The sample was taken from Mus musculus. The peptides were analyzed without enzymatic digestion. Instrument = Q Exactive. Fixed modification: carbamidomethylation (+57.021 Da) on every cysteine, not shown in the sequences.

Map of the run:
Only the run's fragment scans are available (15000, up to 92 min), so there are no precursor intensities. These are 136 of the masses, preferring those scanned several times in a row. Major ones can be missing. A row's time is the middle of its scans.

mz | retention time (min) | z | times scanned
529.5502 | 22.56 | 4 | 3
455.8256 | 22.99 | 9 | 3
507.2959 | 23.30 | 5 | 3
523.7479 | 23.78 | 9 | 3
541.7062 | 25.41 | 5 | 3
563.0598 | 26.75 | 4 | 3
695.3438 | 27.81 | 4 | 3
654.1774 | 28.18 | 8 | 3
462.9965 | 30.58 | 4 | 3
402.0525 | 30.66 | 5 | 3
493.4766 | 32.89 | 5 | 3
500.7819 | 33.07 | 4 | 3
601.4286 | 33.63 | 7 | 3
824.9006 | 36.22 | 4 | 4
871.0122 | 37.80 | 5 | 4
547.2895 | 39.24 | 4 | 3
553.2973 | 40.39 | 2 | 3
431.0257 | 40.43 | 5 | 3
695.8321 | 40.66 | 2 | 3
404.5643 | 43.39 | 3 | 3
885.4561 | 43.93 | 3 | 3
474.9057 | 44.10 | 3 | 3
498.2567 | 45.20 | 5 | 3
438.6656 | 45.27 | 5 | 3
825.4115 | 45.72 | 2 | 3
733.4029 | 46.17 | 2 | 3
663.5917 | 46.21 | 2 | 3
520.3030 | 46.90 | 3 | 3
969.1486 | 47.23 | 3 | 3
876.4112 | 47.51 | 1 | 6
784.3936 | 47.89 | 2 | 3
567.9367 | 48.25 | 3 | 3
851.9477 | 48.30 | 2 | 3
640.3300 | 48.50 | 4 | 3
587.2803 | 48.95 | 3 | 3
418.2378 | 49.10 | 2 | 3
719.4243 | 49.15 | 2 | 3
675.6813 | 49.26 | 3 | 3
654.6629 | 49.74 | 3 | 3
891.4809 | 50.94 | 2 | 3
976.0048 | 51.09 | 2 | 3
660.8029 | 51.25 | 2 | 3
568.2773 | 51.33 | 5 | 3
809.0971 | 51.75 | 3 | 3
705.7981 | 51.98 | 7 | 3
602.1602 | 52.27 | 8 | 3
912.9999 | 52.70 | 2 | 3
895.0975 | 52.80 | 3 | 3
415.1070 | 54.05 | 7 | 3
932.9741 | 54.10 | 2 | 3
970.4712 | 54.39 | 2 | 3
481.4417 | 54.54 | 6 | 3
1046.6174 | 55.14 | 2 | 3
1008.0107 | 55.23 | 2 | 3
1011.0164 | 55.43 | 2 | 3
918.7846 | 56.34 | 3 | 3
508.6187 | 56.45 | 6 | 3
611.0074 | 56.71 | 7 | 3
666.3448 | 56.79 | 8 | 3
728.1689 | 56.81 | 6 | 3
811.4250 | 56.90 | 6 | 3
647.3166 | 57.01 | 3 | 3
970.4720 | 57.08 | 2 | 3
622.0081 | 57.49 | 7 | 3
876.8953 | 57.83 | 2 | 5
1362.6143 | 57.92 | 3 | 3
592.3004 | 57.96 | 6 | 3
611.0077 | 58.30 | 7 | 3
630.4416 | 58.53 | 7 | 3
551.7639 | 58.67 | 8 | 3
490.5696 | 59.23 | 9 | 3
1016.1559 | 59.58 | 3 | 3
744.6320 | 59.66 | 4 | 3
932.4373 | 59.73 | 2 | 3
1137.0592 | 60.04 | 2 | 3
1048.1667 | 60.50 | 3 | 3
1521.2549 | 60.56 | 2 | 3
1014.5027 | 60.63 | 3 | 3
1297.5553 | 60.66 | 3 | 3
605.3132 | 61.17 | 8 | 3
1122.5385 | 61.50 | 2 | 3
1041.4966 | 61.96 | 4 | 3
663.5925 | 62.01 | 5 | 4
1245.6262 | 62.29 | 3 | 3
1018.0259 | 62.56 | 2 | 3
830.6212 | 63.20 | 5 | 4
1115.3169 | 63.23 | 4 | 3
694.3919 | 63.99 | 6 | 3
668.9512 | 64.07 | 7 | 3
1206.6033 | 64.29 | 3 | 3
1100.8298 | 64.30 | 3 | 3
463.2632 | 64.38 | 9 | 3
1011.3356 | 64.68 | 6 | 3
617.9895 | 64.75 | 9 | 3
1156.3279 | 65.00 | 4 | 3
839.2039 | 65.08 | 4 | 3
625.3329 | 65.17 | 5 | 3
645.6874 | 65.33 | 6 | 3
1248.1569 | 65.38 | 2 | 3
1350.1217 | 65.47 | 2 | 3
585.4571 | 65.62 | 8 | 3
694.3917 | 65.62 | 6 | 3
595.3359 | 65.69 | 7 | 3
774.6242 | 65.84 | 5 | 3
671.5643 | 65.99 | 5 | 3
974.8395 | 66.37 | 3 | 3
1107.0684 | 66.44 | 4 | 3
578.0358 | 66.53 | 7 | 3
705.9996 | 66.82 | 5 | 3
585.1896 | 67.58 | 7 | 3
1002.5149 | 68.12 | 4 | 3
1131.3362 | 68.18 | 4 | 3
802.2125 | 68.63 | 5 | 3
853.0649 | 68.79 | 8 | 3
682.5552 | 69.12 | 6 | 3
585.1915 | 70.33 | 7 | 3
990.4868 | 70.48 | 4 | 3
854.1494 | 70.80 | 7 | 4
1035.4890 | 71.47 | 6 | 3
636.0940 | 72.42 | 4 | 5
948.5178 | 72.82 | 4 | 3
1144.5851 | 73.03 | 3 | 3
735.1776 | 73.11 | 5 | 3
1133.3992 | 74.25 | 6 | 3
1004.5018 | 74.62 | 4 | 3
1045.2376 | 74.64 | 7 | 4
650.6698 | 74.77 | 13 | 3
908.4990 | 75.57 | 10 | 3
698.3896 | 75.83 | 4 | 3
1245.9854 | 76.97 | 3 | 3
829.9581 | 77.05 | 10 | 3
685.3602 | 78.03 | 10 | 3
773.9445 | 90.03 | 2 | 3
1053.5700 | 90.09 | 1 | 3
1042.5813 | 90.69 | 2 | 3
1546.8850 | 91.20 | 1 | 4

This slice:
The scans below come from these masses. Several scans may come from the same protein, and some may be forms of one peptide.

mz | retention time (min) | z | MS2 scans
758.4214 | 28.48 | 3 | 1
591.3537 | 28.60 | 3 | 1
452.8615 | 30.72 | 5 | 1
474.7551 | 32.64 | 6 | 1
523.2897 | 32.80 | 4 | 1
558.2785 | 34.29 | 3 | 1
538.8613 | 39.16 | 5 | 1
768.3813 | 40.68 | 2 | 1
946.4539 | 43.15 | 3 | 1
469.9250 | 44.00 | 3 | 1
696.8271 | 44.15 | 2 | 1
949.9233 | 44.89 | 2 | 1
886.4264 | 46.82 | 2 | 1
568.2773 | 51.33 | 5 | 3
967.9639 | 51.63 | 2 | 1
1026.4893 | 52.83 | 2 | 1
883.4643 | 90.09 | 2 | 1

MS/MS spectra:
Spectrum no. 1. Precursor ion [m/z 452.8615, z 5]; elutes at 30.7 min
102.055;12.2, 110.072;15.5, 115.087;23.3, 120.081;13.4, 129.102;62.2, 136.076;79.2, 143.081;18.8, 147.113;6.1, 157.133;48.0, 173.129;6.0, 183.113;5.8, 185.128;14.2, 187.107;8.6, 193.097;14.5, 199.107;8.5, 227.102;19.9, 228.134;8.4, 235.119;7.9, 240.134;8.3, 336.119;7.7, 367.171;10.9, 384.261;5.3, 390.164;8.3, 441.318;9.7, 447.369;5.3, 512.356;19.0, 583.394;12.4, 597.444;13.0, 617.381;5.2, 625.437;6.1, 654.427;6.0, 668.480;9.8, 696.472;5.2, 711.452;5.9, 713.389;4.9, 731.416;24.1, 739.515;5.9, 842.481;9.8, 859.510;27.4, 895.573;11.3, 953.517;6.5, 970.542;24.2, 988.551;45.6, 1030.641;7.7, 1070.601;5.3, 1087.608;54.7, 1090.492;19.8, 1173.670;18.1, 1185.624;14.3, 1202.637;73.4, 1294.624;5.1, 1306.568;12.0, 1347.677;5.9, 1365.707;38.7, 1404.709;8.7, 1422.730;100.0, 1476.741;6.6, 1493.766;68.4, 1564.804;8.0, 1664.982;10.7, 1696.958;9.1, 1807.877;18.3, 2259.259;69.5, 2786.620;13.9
Best match: ALKKALAAAGYDVEKNNSRIK
How sure: 99%
Protein: Histone H1.4 (H1-4, P43274) (or a close relative)
Peaks accounted for:
immonium E	102.055
int AA-CO	115.087
y1-H2O	129.102
immonium Y	136.076
int AA	143.081
y1	147.113
a2	157.133
b2	185.128
int GYD	336.119
b8²⁺	384.261
b4	441.318
b5	512.356
a6	597.444
b6	625.437
a7	668.480
b7	696.472
y6	731.416
y7-NH3	842.481
y7	859.510
b10	895.573
y8-H2O	970.542
y8	988.551
y9-NH3	1070.601
y9	1087.608
b12	1173.670
y10-NH3	1185.624
y10	1202.637
y11	1365.707
y12-H2O	1404.709
y12	1422.730
y13-NH3	1476.741
y13	1493.766
y14	1564.804

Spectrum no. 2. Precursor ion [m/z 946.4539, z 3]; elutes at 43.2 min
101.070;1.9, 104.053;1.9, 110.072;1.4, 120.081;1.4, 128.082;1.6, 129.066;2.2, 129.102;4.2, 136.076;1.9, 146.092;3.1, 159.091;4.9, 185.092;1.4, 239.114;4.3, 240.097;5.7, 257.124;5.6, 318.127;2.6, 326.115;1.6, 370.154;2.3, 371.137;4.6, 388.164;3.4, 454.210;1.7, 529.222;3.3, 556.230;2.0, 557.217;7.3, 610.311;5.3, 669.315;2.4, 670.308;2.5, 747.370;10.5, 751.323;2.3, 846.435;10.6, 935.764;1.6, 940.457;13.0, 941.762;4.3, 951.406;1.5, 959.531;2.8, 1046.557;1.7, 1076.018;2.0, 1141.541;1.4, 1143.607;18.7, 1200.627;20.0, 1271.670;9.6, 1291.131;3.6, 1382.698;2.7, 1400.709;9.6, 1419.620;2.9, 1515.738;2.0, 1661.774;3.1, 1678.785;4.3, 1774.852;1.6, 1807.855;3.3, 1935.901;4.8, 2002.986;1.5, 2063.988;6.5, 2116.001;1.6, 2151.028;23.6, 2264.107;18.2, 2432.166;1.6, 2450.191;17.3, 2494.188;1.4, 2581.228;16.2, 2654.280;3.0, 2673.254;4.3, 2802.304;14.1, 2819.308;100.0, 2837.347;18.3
Best match: QQMWISKQEYDEAGPSIVHRKCF
How sure: 99%
Protein: Actin, aortic smooth muscle (Acta2, P62737) (or a close relative)
Peaks accounted for:
a1	101.070
immonium M	104.053
immonium H	110.072
immonium F	120.081
int AG	129.066
immonium Y	136.076
immonium W	159.091
int PS	185.092
b2-H2O	239.114
b2-NH3	240.097
b2	257.124
int MW	318.127
y2	326.115
b3-H2O	370.154
b3-NH3	371.137
b3	388.164
y3	454.210
b4-H2O	556.230
b4-NH3	557.217
y4	610.311
b5-H2O	669.315
b5-NH3	670.308
y5	747.370
y6	846.435
prec-H2O³⁺	940.457
y7	959.531
y8	1046.557
y18²⁺	1076.018
b9-H2O	1141.541
y9	1143.607
y10	1200.627
y11	1271.670
y21²⁺	1291.131
y12-H2O	1382.698
y12	1400.709
b11-H2O	1419.620
y13	1515.738
y14-NH3	1661.774
y14	1678.785
y15	1807.855
y16	1935.901
y17	2063.988
y18	2151.028
y19	2264.107
y20-H2O	2432.166
y20	2450.191
y21	2581.228
b22-H2O	2654.280
prec	2837.347

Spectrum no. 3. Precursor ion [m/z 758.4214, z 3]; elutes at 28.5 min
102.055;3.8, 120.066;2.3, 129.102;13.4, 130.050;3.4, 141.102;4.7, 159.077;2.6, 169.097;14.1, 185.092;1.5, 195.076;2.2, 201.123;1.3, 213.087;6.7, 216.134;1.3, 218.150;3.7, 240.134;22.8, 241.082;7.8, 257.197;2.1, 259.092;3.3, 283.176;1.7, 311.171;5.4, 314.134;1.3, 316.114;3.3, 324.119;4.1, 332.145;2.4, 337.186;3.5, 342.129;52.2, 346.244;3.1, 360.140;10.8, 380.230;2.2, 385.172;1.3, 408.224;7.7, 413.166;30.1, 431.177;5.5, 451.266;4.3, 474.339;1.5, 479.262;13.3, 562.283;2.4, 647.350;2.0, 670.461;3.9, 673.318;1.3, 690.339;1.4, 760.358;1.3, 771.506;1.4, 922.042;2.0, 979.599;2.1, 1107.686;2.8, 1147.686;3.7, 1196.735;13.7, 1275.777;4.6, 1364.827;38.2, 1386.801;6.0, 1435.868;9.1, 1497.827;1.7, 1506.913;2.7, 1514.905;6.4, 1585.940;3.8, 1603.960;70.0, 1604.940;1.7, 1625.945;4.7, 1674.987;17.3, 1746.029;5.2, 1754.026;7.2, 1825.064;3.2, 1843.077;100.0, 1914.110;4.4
Best match: (ac)-SETAPAAPAAPAPAEKTPVKKKA
How sure: 99%
Protein: Histone H1.4 (H1-4, P43274)
Peaks accounted for:
a1	102.055
b1	130.050
int AP-CO	141.102
int AP	169.097
y2-NH3	201.123
y2	218.150
int APA	240.134
b2-H2O	241.082
int KK	257.197
b2	259.092
int APAA	311.171
a3	332.145
int PAAP	337.186
b3-H2O	342.129
y3	346.244
b3	360.140
int PAAPA	408.224
b4-H2O	413.166
b4	431.177
y4	474.339
int PAAPAA	479.262
y6	670.461
y7	771.506
y19²⁺	922.042
y11	1196.735
y13	1364.827
y14	1435.868
y16-H2O	1585.940
y16	1603.960
y17	1674.987
y18	1746.029
y19-H2O	1825.064
y19	1843.077
y20	1914.110

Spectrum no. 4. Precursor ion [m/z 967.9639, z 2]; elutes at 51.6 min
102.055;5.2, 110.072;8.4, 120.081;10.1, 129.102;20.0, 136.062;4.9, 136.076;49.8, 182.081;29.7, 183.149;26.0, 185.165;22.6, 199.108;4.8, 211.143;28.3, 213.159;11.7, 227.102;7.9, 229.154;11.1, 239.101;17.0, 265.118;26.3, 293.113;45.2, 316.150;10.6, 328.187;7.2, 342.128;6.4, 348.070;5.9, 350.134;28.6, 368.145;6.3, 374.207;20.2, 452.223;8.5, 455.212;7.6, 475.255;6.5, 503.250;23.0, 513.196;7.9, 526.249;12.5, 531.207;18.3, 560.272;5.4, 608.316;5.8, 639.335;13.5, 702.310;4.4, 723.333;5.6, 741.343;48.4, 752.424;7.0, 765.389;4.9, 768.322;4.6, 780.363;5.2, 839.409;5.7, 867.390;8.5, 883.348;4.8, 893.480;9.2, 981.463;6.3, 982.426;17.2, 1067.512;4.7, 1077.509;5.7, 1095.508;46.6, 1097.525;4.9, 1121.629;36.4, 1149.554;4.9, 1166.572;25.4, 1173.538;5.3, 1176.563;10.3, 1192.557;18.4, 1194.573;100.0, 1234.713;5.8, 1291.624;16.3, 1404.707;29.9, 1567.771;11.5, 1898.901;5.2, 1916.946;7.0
Best match: VLDSGDGVTHNVPIYEGY
How sure: 99%
Protein: Actin, aortic smooth muscle (Acta2, P62737) (or a close relative)
Peaks accounted for:
immonium E	102.055
immonium H	110.072
immonium Y	136.076
y1	182.081
int PI-CO	183.149
a2	185.165
int PI	211.143
b2	213.159
y2	239.101
int YE-CO	265.118
int YE	293.113
int LDS	316.150
b3	328.187
y3-H2O	350.134
y3	368.145
int PIY	374.207
int VTHN	452.223
int PIYE	503.250
y4-H2O	513.196
y4	531.207
int PIYEG	560.272
y6-H2O	723.333
y6	741.343
b10	981.463
a11	1067.512
b11	1095.508
a12	1166.572
b12-H2O	1176.563
y10	1192.557
b12	1194.573
b13	1291.624
b14	1404.707
b15	1567.771

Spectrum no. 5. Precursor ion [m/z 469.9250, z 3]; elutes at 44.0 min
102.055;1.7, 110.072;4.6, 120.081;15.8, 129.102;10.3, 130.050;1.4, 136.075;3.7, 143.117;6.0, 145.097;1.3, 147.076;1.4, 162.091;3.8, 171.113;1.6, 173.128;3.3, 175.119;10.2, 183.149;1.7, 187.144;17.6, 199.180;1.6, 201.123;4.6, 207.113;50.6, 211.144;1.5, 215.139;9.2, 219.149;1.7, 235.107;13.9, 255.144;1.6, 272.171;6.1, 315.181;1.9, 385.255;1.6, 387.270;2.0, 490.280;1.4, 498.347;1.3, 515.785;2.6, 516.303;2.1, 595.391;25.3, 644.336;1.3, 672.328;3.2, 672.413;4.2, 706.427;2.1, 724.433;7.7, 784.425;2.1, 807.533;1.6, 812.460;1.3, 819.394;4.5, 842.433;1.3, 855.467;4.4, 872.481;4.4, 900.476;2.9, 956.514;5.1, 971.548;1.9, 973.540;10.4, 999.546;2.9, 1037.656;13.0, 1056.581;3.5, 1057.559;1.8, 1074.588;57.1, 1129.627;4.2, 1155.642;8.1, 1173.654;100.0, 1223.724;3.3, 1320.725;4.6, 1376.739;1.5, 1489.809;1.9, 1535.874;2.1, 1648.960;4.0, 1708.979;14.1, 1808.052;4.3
Best match: SFVTTAEREIVR
How sure: 99%
Protein: Actin, aortic smooth muscle (Acta2, P62737) (or a close relative)
Peaks accounted for:
immonium E	102.055
immonium F	120.081
int VT-CO	173.128
y1	175.119
int VT	201.123
a2	207.113
b2	235.107
y3	387.270
y5	672.413
y6-NH3	784.425
y7-NH3	855.467
y8-NH3	956.514
y8	973.540
y9-H2O	1056.581
y9-NH3	1057.559
y9	1074.588
y10-H2O	1155.642
y10	1173.654
y11	1320.725

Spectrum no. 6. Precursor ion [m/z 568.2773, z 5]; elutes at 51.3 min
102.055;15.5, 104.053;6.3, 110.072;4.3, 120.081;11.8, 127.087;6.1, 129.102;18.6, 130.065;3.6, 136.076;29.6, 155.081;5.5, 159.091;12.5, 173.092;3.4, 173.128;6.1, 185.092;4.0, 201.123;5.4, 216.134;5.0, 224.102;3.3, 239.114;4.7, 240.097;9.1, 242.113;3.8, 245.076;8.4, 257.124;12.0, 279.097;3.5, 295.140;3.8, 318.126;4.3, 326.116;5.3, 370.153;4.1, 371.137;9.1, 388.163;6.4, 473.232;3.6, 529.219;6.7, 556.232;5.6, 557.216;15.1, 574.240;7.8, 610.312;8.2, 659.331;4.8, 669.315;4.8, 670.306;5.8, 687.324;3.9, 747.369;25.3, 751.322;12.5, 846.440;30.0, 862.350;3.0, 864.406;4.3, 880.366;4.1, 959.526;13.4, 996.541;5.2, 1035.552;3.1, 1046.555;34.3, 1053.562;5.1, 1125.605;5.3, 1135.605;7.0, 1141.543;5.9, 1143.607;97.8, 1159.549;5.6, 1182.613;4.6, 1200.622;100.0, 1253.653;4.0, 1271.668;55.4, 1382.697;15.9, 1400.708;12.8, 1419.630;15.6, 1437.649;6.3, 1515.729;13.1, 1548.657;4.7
Same neutral mass as scan 2, at another charge, but 8 min later. Recurring here: that scan's y6, y7, y8, y9, y10, y11, y12 and y13.
Best match: QQMWISKQEYDEAGPSIVHRKCF
How sure: 99%
Protein: Actin, aortic smooth muscle (Acta2, P62737) (or a close relative)
Peaks accounted for:
immonium E	102.055
immonium M	104.053
immonium H	110.072
immonium F	120.081
int GP-CO	127.087
immonium Y	136.076
int GP	155.081
immonium W	159.091
int IS-CO	173.128
int PS	185.092
int IS	201.123
int SK	216.134
int GPS-H2O	224.102
b2-H2O	239.114
b2-NH3	240.097
int GPS	242.113
int DE	245.076
b2	257.124
int YD	279.097
int MW	318.126
y2	326.116
b3-H2O	370.153
b3-NH3	371.137
b3	388.163
int SKQE	473.232
b4-H2O	556.232
b4-NH3	557.216
b4	574.240
y4	610.312
a5	659.331
b5-H2O	669.315
b5-NH3	670.306
b5	687.324
y5	747.369
y6	846.440
y7	959.526
y8	1046.555
y9-H2O	1125.605
b9-H2O	1141.543
y9	1143.607
b9	1159.549
y10-H2O	1182.613
y10	1200.622
y11-H2O	1253.653
y11	1271.668
y12-H2O	1382.697
y12	1400.708
b11-H2O	1419.630
b11	1437.649
y13	1515.729
b12-H2O	1548.657

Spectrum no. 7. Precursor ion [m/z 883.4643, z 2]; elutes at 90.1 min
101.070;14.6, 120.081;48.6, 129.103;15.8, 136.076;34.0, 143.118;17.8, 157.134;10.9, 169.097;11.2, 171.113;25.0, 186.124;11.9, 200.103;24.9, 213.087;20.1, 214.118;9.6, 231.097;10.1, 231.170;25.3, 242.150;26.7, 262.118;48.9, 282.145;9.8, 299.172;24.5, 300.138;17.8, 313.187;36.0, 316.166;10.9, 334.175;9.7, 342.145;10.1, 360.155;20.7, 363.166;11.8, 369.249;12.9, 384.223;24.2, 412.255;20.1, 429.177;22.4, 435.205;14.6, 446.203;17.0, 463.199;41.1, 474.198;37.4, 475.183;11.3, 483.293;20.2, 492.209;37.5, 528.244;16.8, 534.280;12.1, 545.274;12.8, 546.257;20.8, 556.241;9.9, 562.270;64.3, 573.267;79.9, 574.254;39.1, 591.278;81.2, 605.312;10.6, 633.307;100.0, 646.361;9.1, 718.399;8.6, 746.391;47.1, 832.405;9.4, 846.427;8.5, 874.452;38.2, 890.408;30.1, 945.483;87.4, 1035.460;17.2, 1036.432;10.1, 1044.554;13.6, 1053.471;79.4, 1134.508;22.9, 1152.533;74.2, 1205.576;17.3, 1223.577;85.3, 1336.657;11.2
Best match: ETFNVPAMYVAIQAVL
How sure: 99%
Protein: Actin, aortic smooth muscle (Acta2, P62737) (or a close relative)
Peaks accounted for:
immonium Q	101.070
immonium F	120.081
immonium Y	136.076
int VA-CO	143.118
int PA	169.097
int VA	171.113
int NV-CO	186.124
int QA	200.103
b2-H2O	213.087
int NV	214.118
b2	231.097
y2	231.170
int IQ	242.150
int FN	262.118
int QAV	299.172
int PAM	300.138
int AIQ	313.187
int YVA	334.175
b3-H2O	360.155
int TFN	363.166
int AIQA	384.223
y4-H2O	412.255
int PAMY	463.199
b4-H2O	474.198
b4-NH3	475.183
b4	492.209
int PAMYV	562.270
b5-H2O	573.267
b5-NH3	574.254
b5	591.278
int PAMYVA	633.307
prec-H2O²⁺	874.452
b8	890.408
b9-H2O	1035.460
b9	1053.471
b10	1152.533
b11-H2O	1205.576
b11	1223.577
b12	1336.657

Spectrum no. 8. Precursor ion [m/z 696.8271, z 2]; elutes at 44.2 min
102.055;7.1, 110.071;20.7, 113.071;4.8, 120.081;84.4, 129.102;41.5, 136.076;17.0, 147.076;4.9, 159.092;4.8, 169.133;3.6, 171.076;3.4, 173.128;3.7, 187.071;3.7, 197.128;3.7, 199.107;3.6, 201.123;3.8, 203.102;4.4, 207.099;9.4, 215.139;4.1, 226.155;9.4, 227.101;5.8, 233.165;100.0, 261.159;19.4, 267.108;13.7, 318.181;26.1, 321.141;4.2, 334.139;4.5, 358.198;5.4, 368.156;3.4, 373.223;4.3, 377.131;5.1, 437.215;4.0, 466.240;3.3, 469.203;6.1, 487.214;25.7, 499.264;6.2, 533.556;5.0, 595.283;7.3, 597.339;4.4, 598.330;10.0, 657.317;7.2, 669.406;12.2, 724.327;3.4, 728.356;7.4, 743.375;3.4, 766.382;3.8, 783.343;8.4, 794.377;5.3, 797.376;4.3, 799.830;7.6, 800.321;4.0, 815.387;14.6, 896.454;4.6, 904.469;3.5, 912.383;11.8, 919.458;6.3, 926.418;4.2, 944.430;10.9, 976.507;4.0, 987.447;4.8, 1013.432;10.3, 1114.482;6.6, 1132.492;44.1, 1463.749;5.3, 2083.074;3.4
Best match: FIGMESAGIHETT
How sure: 99%
Protein: Actin, aortic smooth muscle (Acta2, P62737) (or a close relative)
Peaks accounted for:
y1-H2O	102.055
immonium H	110.071
immonium F	120.081
y2-H2O	203.102
a2	233.165
b2	261.159
int HE	267.108
b3	318.181
int HET	368.156
int GIHE	437.215
y4-H2O	469.203
y4	487.214
y6	657.317
y7	728.356
y8-H2O	797.376
y8	815.387
y9-H2O	926.418
y9	944.430
y11-H2O	1114.482
y11	1132.492

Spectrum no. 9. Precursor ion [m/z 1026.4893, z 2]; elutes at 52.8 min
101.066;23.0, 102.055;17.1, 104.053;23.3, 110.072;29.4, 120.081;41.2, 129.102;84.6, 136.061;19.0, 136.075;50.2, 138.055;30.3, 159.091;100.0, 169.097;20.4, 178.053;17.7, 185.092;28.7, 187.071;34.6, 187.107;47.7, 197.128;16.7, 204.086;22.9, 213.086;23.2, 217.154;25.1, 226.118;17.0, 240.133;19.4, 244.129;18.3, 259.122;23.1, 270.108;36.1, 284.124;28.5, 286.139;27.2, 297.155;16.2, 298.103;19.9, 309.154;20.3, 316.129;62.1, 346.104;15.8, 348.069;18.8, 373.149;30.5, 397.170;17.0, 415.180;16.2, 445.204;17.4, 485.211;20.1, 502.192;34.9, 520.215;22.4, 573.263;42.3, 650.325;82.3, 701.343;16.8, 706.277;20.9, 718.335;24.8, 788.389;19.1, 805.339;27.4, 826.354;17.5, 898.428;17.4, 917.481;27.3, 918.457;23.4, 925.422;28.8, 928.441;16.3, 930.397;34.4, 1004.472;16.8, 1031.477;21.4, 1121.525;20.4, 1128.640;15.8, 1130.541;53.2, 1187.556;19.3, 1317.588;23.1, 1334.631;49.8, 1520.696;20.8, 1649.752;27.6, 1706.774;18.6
Best match: TTQNQKSQDVGFWEGEVV
How sure: 99%
Protein: LIM domain and actin-binding protein 1 (Lima1, Q9ERG0)
Peaks accounted for:
immonium E	102.055
immonium F	120.081
immonium W	159.091
b2-H2O	185.092
y2	217.154
int GEV	286.139
int WEG	373.149
int EGEV	415.180
b4	445.204
int WEGE	502.192
int GFWE	520.215
b5	573.263
y6	718.335
b7	788.389
b8-H2O	898.428
b9	1031.477
b10	1130.541
b11	1187.556
b12	1334.631
b13	1520.696
b14	1649.752
b15	1706.774

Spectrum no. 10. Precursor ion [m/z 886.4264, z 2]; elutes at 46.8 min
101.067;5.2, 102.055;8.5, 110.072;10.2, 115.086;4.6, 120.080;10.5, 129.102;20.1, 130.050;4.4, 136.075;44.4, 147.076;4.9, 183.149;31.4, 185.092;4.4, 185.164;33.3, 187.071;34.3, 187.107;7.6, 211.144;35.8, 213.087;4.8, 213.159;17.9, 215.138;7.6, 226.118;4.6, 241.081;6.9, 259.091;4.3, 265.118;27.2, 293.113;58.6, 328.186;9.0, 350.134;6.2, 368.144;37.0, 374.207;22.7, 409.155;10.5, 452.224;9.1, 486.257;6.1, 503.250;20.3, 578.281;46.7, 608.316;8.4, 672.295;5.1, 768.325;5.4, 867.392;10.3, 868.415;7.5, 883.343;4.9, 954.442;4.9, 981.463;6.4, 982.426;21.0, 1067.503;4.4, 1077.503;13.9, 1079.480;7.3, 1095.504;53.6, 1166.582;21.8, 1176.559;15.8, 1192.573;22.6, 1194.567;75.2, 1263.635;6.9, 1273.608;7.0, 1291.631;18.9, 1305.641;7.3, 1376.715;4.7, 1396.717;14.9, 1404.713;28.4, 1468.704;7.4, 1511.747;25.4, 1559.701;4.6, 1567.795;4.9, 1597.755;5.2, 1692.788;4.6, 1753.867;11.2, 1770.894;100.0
Against scan 4, this peptide measures about 163.08 Da lighter. The peaks in common include scan 4's b2, b3, b10, b11, b12, b13 and b14. Shifted by that mass: scan 4's y6 to 578.281 (y5 here).
Best match: VLDSGDGVTHNVPIYEG
How sure: 99%
Protein: Actin, aortic smooth muscle (Acta2, P62737) (or a close relative)
Peaks accounted for:
immonium E	102.055
immonium H	110.072
immonium Y	136.075
int PI-CO	183.149
a2	185.164
y2-H2O	187.071
int PI	211.144
b2	213.159
int YE-CO	265.118
int YE	293.113
b3	328.186
y3-H2O	350.134
y3	368.144
int PIY	374.207
int VTHN	452.224
int PIYE	503.250
y5	578.281
b10	981.463
b11-H2O	1077.503
b11	1095.504
a12	1166.582
b12-H2O	1176.559
b12	1194.567
a13	1263.635
b13-H2O	1273.608
b13	1291.631
a14	1376.715
b14	1404.713
y15	1559.701

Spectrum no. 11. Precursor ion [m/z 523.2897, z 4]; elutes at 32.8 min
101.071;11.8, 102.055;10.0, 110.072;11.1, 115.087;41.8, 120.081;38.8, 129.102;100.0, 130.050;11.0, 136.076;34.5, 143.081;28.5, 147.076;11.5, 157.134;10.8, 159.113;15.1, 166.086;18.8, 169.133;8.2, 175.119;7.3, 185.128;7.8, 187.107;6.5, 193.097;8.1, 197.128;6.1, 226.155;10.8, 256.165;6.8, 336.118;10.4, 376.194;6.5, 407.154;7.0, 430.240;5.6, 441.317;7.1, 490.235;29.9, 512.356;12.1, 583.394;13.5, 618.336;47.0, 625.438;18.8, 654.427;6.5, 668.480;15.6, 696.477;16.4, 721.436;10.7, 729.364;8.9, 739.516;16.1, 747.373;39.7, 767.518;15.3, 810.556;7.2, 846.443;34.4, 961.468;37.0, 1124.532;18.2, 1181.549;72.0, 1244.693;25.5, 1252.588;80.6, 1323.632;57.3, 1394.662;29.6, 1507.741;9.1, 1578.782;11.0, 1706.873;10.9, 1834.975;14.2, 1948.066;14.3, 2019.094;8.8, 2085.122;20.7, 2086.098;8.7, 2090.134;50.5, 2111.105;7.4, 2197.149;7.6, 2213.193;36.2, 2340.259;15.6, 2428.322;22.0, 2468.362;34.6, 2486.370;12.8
Best match: AALKKALAAAGYDVEKNNSR
How sure: 99%
Protein: Histone H1.4 (H1-4, P43274) (or a close relative)
Peaks accounted for:
immonium E	102.055
a2	115.087
immonium Y	136.076
b2	143.081
int AL-CO	157.134
y1	175.119
int AL	185.128
b3	256.165
int GYD	336.118
y3	376.194
int AGYD	407.154
int ALKK	441.317
y4	490.235
b5	512.356
b6	583.394
y5	618.336
a7	668.480
b7	696.477
y6-H2O	729.364
a8	739.516
y6	747.373
b8	767.518
y7	846.443
y8	961.468
y9	1124.532
y10	1181.549
b13	1244.693
y11	1252.588
y12	1323.632
y13	1394.662
y14	1507.741
y15	1578.782
y16	1706.873
y17	1834.975
y18	1948.066
y19	2019.094
prec	2090.134

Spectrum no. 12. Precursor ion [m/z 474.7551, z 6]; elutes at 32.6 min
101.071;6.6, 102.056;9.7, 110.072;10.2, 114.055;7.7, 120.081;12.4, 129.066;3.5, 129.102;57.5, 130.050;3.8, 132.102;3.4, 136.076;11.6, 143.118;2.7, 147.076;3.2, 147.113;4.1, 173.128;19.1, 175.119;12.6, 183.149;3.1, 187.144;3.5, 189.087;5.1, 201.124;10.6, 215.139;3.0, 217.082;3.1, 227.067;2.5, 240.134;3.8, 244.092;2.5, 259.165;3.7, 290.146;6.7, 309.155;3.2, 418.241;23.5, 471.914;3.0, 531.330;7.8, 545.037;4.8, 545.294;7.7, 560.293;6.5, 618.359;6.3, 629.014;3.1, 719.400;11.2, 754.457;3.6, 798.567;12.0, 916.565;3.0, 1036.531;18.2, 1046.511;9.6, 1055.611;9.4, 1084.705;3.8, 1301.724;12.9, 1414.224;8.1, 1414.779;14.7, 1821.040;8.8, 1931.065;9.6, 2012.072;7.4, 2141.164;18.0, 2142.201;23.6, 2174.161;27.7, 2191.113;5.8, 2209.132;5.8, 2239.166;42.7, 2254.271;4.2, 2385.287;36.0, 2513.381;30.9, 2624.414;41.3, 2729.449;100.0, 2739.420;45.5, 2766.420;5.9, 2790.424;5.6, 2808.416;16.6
Best match: NSEKNESKRNLELPRLSETSIKDR
How sure: 98%
Protein: LIM domain and actin-binding protein 1 (Lima1, Q9ERG0)
Peaks accounted for:
immonium E	102.056
int LS-CO	173.128
y1	175.119
int TS	189.087
int LS	201.124
int SE	217.082
int NE	244.092
y2	290.146
y3	418.241
prec-NH3⁶⁺	471.914
y4	531.330
y5	618.359
y6	719.400
y11	1301.724
y18	2142.201
b19-NH3	2209.132
y20	2385.287
y21	2513.381
y22-H2O	2624.414
y23	2729.449

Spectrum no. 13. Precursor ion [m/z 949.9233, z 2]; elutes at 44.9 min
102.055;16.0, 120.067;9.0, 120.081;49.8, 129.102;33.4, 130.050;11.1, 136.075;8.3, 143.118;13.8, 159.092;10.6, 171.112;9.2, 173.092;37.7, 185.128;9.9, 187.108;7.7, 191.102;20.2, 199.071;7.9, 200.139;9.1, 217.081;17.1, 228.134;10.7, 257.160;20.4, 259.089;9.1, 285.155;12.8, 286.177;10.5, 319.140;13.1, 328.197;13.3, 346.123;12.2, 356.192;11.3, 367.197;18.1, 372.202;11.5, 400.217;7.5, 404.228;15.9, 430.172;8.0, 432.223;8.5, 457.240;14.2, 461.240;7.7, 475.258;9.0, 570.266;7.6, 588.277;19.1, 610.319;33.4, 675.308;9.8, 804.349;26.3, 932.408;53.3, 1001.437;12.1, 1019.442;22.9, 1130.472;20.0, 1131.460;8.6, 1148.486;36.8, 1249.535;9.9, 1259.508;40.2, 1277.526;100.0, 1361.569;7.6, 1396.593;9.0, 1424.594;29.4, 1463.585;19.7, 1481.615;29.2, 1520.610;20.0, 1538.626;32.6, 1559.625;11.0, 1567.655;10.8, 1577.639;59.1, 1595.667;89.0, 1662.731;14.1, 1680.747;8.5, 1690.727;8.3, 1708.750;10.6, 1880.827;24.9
Best match: KGWSESEQSEEFGGGIAT
How sure: 99%
Protein: LIM domain and actin-binding protein 1 (Lima1, Q9ERG0)
Peaks accounted for:
y1-H2O	102.055
y1	120.067
immonium F	120.081
int GI-CO	143.118
immonium W	159.092
int GI	171.112
y2-H2O	173.092
int IA	185.128
y2	191.102
int SE-H2O	199.071
int SE	217.081
int GGI	228.134
int GGGI	285.155
y3-H2O	286.177
int FGGG	319.140
int ESE	346.123
b3	372.202
y5-H2O	400.217
y6-H2O	457.240
b5-H2O	570.266
b5	588.277
b6	675.308
b7	804.349
b8	932.408
b9-H2O	1001.437
b9	1019.442
b10-H2O	1130.472
b10-NH3	1131.460
b10	1148.486
a11	1249.535
b11-H2O	1259.508
b11	1277.526
a12	1396.593
b12	1424.594
b13	1481.615
b14-H2O	1520.610
b14	1538.626
a15	1567.655
b15-H2O	1577.639
b15	1595.667
a16	1680.747
b16-H2O	1690.727
b16	1708.750

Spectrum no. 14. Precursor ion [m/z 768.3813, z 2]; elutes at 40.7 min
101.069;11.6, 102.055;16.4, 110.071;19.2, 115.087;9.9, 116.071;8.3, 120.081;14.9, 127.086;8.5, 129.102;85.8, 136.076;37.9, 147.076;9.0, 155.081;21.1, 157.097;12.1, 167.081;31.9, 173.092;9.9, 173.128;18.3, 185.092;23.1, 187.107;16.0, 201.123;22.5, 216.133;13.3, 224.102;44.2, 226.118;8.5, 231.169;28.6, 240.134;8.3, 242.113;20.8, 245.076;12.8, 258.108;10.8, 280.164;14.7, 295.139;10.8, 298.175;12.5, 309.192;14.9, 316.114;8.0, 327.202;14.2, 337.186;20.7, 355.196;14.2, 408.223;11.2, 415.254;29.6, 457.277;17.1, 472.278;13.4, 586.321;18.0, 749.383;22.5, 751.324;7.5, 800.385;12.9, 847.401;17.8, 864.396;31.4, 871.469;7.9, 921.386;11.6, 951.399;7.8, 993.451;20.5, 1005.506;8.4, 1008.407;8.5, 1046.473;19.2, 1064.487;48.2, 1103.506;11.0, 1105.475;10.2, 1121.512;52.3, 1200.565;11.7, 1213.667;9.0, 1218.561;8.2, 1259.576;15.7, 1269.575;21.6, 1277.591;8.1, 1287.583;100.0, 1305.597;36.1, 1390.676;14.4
Best match: ISKQEYDEAGPSIV
How sure: 99%
Protein: Actin, aortic smooth muscle (Acta2, P62737) (or a close relative)
Peaks accounted for:
immonium Q	101.069
immonium E	102.055
int GP-CO	127.086
immonium Y	136.076
int GP	155.081
int PS-CO	157.097
int PS-H2O	167.081
a2	173.128
int PS	185.092
b2	201.123
int SK	216.133
int GPS-H2O	224.102
int AGP	226.118
y2	231.169
int GPS	242.113
int DE	245.076
int QE	258.108
int PSI-H2O	280.164
int PSI	298.175
int DEA	316.114
int GPSI	355.196
y4	415.254
b4	457.277
y5	472.278
b5	586.321
b6	749.383
b8	993.451
b9-H2O	1046.473
b9	1064.487
b10-H2O	1103.506
b10	1121.512
b11	1218.561
b12-H2O	1287.583
b12	1305.597

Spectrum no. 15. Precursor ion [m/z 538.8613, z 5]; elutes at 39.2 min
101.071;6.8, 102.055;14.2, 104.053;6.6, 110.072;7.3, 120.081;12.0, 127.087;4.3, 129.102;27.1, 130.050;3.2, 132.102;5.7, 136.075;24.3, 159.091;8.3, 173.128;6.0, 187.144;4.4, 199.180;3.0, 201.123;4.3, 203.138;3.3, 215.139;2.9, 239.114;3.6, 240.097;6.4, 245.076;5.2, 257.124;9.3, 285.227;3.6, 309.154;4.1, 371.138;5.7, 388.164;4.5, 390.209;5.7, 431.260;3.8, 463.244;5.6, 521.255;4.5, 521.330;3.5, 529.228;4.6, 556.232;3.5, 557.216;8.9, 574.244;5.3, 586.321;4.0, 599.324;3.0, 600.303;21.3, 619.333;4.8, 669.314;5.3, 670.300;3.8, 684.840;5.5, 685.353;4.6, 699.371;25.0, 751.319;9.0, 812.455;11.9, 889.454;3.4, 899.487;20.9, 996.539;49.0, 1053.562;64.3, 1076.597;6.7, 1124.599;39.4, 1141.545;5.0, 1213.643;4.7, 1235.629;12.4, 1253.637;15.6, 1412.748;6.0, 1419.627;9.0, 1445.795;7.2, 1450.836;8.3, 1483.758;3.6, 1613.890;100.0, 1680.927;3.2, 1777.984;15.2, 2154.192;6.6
Relative to scan 2, the neutral mass is about 147.07 Da lighter. The peaks in common include that scan's b2 and b3. Shifted by that mass: scan 2's y4 to 463.244 (y3 here), y5 to 600.303 (y4 here), y6 to 699.371 (y5 here), y7 to 812.455 (y6 here), y8 to 899.487 (y7 here).
Best match: QQMWISKQEYDEAGPSIVHRKC
How sure: 99%
Protein: Actin, aortic smooth muscle (Acta2, P62737) (or a close relative)
Peaks accounted for:
a1	101.071
immonium E	102.055
immonium M	104.053
immonium H	110.072
immonium Y	136.075
immonium W	159.091
int IS-CO	173.128
int IS	201.123
b2-H2O	239.114
b2-NH3	240.097
int DE	245.076
b2	257.124
b3-NH3	371.138
b3	388.164
y3	463.244
int VHRK	521.330
b4-H2O	556.232
b4-NH3	557.216
b4	574.244
y4	600.303
b5-H2O	669.314
b5-NH3	670.300
y12²⁺	684.840
y5	699.371
y6	812.455
y7	899.487
y8	996.539
y9	1053.562
y10	1124.599
b9-H2O	1141.545
y11-H2O	1235.629
y11	1253.637
b11-H2O	1419.627

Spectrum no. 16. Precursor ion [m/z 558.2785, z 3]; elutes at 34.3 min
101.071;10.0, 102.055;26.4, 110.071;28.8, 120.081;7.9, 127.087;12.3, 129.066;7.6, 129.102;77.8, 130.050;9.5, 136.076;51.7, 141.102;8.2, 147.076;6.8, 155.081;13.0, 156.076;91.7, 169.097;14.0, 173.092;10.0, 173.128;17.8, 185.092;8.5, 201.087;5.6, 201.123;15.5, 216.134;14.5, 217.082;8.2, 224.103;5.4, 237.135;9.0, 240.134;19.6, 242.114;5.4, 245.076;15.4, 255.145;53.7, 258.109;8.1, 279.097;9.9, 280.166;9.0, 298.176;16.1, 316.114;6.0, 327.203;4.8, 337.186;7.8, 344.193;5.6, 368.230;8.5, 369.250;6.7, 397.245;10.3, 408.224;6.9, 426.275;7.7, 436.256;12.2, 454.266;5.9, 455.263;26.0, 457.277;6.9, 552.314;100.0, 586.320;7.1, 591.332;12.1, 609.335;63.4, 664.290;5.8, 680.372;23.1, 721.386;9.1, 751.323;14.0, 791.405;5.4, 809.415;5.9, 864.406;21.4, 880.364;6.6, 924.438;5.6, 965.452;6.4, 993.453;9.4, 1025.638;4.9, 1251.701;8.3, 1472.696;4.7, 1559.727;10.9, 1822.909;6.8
Against scan 14, the neutral mass is about 137.07 Da heavier. The peaks in common include that scan's b2, b4, b5 and b8. Shifted by that mass: that scan's y2 to 368.230 (y3 here), y4 to 552.314 (y5 here), y5 to 609.335 (y6 here).
Best match: ISKQEYDEAGPSIVH
How sure: 99%
Protein: Actin, aortic smooth muscle (Acta2, P62737) (or a close relative)
Peaks accounted for:
immonium Q	101.071
immonium E	102.055
immonium H	110.071
int GP-CO	127.087
int AG	129.066
immonium Y	136.076
int GP	155.081
y1	156.076
int EA-CO	173.092
a2	173.128
int PS	185.092
int EA	201.087
b2	201.123
int SK	216.134
int DE-CO	217.082
int GPS-H2O	224.103
y2-H2O	237.135
int GPS	242.114
int DE	245.076
y2	255.145
int QE	258.109
int YD	279.097
int PSI-H2O	280.166
int PSI	298.176
int DEA	316.114
int SKQ	344.193
y3	368.230
int PSIV	397.245
y4	455.263
b4	457.277
y5	552.314
b5	586.320
y6-H2O	591.332
y6	609.335
y12-NH3²⁺	664.290
y7	680.372
y8-H2O	791.405
y8	809.415
b7	864.406
y9	924.438
a8	965.452
b8	993.453
y13	1472.696
y14	1559.727

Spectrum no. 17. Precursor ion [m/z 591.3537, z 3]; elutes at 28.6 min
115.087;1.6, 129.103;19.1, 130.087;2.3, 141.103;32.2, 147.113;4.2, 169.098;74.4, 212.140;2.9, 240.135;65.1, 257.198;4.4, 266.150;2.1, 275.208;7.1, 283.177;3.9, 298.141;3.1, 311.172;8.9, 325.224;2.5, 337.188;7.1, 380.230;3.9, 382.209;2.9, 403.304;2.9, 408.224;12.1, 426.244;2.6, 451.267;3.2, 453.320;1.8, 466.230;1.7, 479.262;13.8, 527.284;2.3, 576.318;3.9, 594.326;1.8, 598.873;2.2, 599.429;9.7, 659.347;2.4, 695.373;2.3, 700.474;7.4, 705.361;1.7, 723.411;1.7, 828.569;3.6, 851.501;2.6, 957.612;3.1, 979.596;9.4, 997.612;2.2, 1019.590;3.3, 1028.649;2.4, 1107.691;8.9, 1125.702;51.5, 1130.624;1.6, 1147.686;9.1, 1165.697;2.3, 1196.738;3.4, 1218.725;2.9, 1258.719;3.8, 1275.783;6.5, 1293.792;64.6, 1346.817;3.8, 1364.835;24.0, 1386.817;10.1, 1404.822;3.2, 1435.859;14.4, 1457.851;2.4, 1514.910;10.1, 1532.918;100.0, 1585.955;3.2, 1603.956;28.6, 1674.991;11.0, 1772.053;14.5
Best match: PAAPAAPAPAEKTPVKKK
How sure: 99%
Protein: Histone H1.4 (H1-4, P43274)
Peaks accounted for:
y1-H2O	129.103
y1-NH3	130.087
a2	141.103
y1	147.113
b2	169.098
a3	212.140
b3	240.135
y2-H2O	257.198
int PAP	266.150
y2	275.208
int PAE	298.141
int AAPA	311.172
int PVK	325.224
b4	337.188
a5	380.230
y3	403.304
b5	408.224
a6	451.267
int PVKK	453.320
int PAPAE	466.230
b6	479.262
int PAEKT	527.284
b7	576.318
int PAPAEK	594.326
y11²⁺	598.873
y5	599.429
y6	700.474
y7	828.569
y8	957.612
y9	1028.649
y10-H2O	1107.691
y10	1125.702
y11	1196.738
y12-H2O	1275.783
y12	1293.792
y13-H2O	1346.817
y13	1364.835
y14	1435.859
y15-H2O	1514.910
y15	1532.918
y16-H2O	1585.955
y16	1603.956
y17	1674.991
prec	1772.053

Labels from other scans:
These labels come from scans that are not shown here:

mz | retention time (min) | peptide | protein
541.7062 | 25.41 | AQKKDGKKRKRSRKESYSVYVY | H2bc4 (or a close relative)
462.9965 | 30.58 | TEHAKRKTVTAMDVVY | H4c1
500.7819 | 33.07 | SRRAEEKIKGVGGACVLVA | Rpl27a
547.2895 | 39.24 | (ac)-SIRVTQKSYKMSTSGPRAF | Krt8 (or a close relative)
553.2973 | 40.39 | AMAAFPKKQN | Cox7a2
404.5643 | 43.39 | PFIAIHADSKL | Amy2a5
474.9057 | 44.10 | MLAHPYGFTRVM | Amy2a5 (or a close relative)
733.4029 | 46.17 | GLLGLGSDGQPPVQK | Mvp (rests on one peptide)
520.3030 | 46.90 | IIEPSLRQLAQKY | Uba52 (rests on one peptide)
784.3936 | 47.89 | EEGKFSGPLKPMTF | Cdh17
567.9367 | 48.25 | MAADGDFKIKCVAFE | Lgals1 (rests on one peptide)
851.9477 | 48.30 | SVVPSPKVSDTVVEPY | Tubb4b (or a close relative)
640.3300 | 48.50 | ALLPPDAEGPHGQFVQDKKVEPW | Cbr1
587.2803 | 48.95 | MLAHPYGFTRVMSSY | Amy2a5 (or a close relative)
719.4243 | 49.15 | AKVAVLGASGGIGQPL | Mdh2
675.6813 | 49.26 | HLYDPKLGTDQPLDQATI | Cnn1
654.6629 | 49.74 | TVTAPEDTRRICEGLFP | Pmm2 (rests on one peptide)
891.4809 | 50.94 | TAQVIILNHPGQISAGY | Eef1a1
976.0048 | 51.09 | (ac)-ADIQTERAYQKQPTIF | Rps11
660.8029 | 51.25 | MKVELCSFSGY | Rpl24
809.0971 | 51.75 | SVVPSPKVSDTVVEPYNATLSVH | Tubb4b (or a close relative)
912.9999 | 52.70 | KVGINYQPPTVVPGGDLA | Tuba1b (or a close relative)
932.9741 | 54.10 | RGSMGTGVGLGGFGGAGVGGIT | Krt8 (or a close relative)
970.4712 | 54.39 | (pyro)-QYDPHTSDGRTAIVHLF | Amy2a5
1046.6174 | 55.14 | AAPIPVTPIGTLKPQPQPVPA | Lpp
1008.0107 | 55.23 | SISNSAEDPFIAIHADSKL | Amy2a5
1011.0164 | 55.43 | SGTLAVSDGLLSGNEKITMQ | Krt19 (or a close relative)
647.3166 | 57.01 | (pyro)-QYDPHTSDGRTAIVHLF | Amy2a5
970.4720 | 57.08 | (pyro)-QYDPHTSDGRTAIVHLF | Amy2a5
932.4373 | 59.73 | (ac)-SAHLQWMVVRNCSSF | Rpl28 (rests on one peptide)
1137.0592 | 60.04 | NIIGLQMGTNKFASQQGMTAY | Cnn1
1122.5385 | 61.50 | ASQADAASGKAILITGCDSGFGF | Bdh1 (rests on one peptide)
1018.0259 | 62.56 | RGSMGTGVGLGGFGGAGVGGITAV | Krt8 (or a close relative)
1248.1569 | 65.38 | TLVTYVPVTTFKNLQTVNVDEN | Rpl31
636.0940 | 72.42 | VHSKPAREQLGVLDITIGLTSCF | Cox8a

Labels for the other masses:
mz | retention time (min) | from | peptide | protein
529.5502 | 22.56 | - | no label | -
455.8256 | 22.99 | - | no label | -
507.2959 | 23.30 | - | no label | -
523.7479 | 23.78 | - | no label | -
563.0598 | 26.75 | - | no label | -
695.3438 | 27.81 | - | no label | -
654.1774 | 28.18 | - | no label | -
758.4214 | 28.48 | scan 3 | (ac)-SETAPAAPAAPAPAEKTPVKKKA | H1-4
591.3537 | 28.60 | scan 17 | PAAPAAPAPAEKTPVKKK | H1-4
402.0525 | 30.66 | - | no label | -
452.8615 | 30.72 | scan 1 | ALKKALAAAGYDVEKNNSRIK | H1-4 (or a close relative)
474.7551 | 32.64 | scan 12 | NSEKNESKRNLELPRLSETSIKDR | Lima1
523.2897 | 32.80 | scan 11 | AALKKALAAAGYDVEKNNSR | H1-4 (or a close relative)
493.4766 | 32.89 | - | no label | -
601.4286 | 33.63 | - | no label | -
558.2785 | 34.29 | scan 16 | ISKQEYDEAGPSIVH | Acta2 (or a close relative)
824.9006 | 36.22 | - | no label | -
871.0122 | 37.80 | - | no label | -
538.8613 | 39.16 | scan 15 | QQMWISKQEYDEAGPSIVHRKC | Acta2 (or a close relative)
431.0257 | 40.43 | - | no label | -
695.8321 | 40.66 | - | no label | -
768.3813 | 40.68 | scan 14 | ISKQEYDEAGPSIV | Acta2 (or a close relative)
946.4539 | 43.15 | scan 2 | QQMWISKQEYDEAGPSIVHRKCF | Acta2 (or a close relative)
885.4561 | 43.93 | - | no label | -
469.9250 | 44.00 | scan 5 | SFVTTAEREIVR | Acta2 (or a close relative)
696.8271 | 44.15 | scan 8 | FIGMESAGIHETT | Acta2 (or a close relative)
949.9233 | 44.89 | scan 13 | KGWSESEQSEEFGGGIAT | Lima1
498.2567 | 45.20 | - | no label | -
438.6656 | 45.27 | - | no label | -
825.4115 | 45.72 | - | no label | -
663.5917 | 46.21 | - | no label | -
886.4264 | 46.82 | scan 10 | VLDSGDGVTHNVPIYEG | Acta2 (or a close relative)
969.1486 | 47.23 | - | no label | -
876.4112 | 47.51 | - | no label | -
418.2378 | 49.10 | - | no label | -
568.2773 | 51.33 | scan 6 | QQMWISKQEYDEAGPSIVHRKCF | Acta2 (or a close relative)
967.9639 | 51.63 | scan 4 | VLDSGDGVTHNVPIYEGY | Acta2 (or a close relative)
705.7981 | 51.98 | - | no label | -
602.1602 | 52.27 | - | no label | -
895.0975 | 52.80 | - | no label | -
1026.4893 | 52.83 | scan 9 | TTQNQKSQDVGFWEGEVV | Lima1
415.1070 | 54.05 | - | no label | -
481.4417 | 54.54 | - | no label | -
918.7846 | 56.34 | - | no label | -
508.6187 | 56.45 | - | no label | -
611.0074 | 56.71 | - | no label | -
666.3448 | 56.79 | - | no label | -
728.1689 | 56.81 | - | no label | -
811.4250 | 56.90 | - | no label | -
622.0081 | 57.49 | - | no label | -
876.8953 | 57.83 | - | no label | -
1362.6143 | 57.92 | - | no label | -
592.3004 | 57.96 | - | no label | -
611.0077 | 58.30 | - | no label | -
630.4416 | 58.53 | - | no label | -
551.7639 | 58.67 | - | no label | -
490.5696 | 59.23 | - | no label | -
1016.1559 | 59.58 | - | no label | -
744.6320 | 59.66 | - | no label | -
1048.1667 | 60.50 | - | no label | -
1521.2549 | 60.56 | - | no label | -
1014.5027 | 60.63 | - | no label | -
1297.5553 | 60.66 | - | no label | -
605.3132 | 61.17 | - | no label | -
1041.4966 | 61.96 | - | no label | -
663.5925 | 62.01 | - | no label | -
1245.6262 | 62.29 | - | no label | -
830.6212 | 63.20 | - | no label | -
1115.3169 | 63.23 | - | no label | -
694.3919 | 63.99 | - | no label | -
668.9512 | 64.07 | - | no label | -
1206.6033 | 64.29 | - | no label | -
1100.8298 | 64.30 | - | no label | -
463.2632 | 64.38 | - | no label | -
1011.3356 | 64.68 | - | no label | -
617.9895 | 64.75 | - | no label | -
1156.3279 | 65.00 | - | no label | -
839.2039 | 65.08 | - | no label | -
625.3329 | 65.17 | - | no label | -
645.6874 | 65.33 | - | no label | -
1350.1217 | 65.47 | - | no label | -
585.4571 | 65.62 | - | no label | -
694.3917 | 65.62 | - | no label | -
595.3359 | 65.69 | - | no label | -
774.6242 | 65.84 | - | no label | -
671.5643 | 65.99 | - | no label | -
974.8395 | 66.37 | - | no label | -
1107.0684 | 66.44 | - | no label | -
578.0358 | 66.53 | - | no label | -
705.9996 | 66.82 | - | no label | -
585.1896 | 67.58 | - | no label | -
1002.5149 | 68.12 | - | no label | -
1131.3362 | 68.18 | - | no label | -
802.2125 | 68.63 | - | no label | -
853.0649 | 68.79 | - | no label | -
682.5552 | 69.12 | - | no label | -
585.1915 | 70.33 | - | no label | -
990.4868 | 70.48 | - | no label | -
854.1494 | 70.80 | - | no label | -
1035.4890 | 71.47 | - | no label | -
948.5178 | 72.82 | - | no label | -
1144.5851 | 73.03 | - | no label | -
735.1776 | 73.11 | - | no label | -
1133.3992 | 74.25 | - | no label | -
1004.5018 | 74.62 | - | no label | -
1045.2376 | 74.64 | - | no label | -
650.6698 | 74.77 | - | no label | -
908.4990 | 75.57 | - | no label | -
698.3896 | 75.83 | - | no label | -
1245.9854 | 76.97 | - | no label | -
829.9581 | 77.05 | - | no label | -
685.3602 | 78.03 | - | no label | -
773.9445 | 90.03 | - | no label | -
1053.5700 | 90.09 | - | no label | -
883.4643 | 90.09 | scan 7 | ETFNVPAMYVAIQAVL | Acta2 (or a close relative)
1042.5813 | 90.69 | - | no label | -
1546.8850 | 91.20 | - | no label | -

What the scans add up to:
- Scans 1, 3, 11 and 17: 4 peptides of Histone H1.4 (H1-4, P43274). These scans cover residues 2-24 and 60-81 of its 219 residues. 2 of the peptides could also come from a close relative.
- Scans 2, 4, 5, 6, 7, 8, 10, 14, 15 and 16: 9 peptides of Actin, aortic smooth muscle (Acta2, P62737). These scans cover residues 127-142, 154-171, 201-212, 268-280 and 355-377 of its 377 residues. Each could also come from a close relative.
- Scans 9, 12 and 13: 3 peptides of LIM domain and actin-binding protein 1 (Lima1, Q9ERG0). These scans cover residues 247-270, 612-629 and 714-731 of its 753 residues.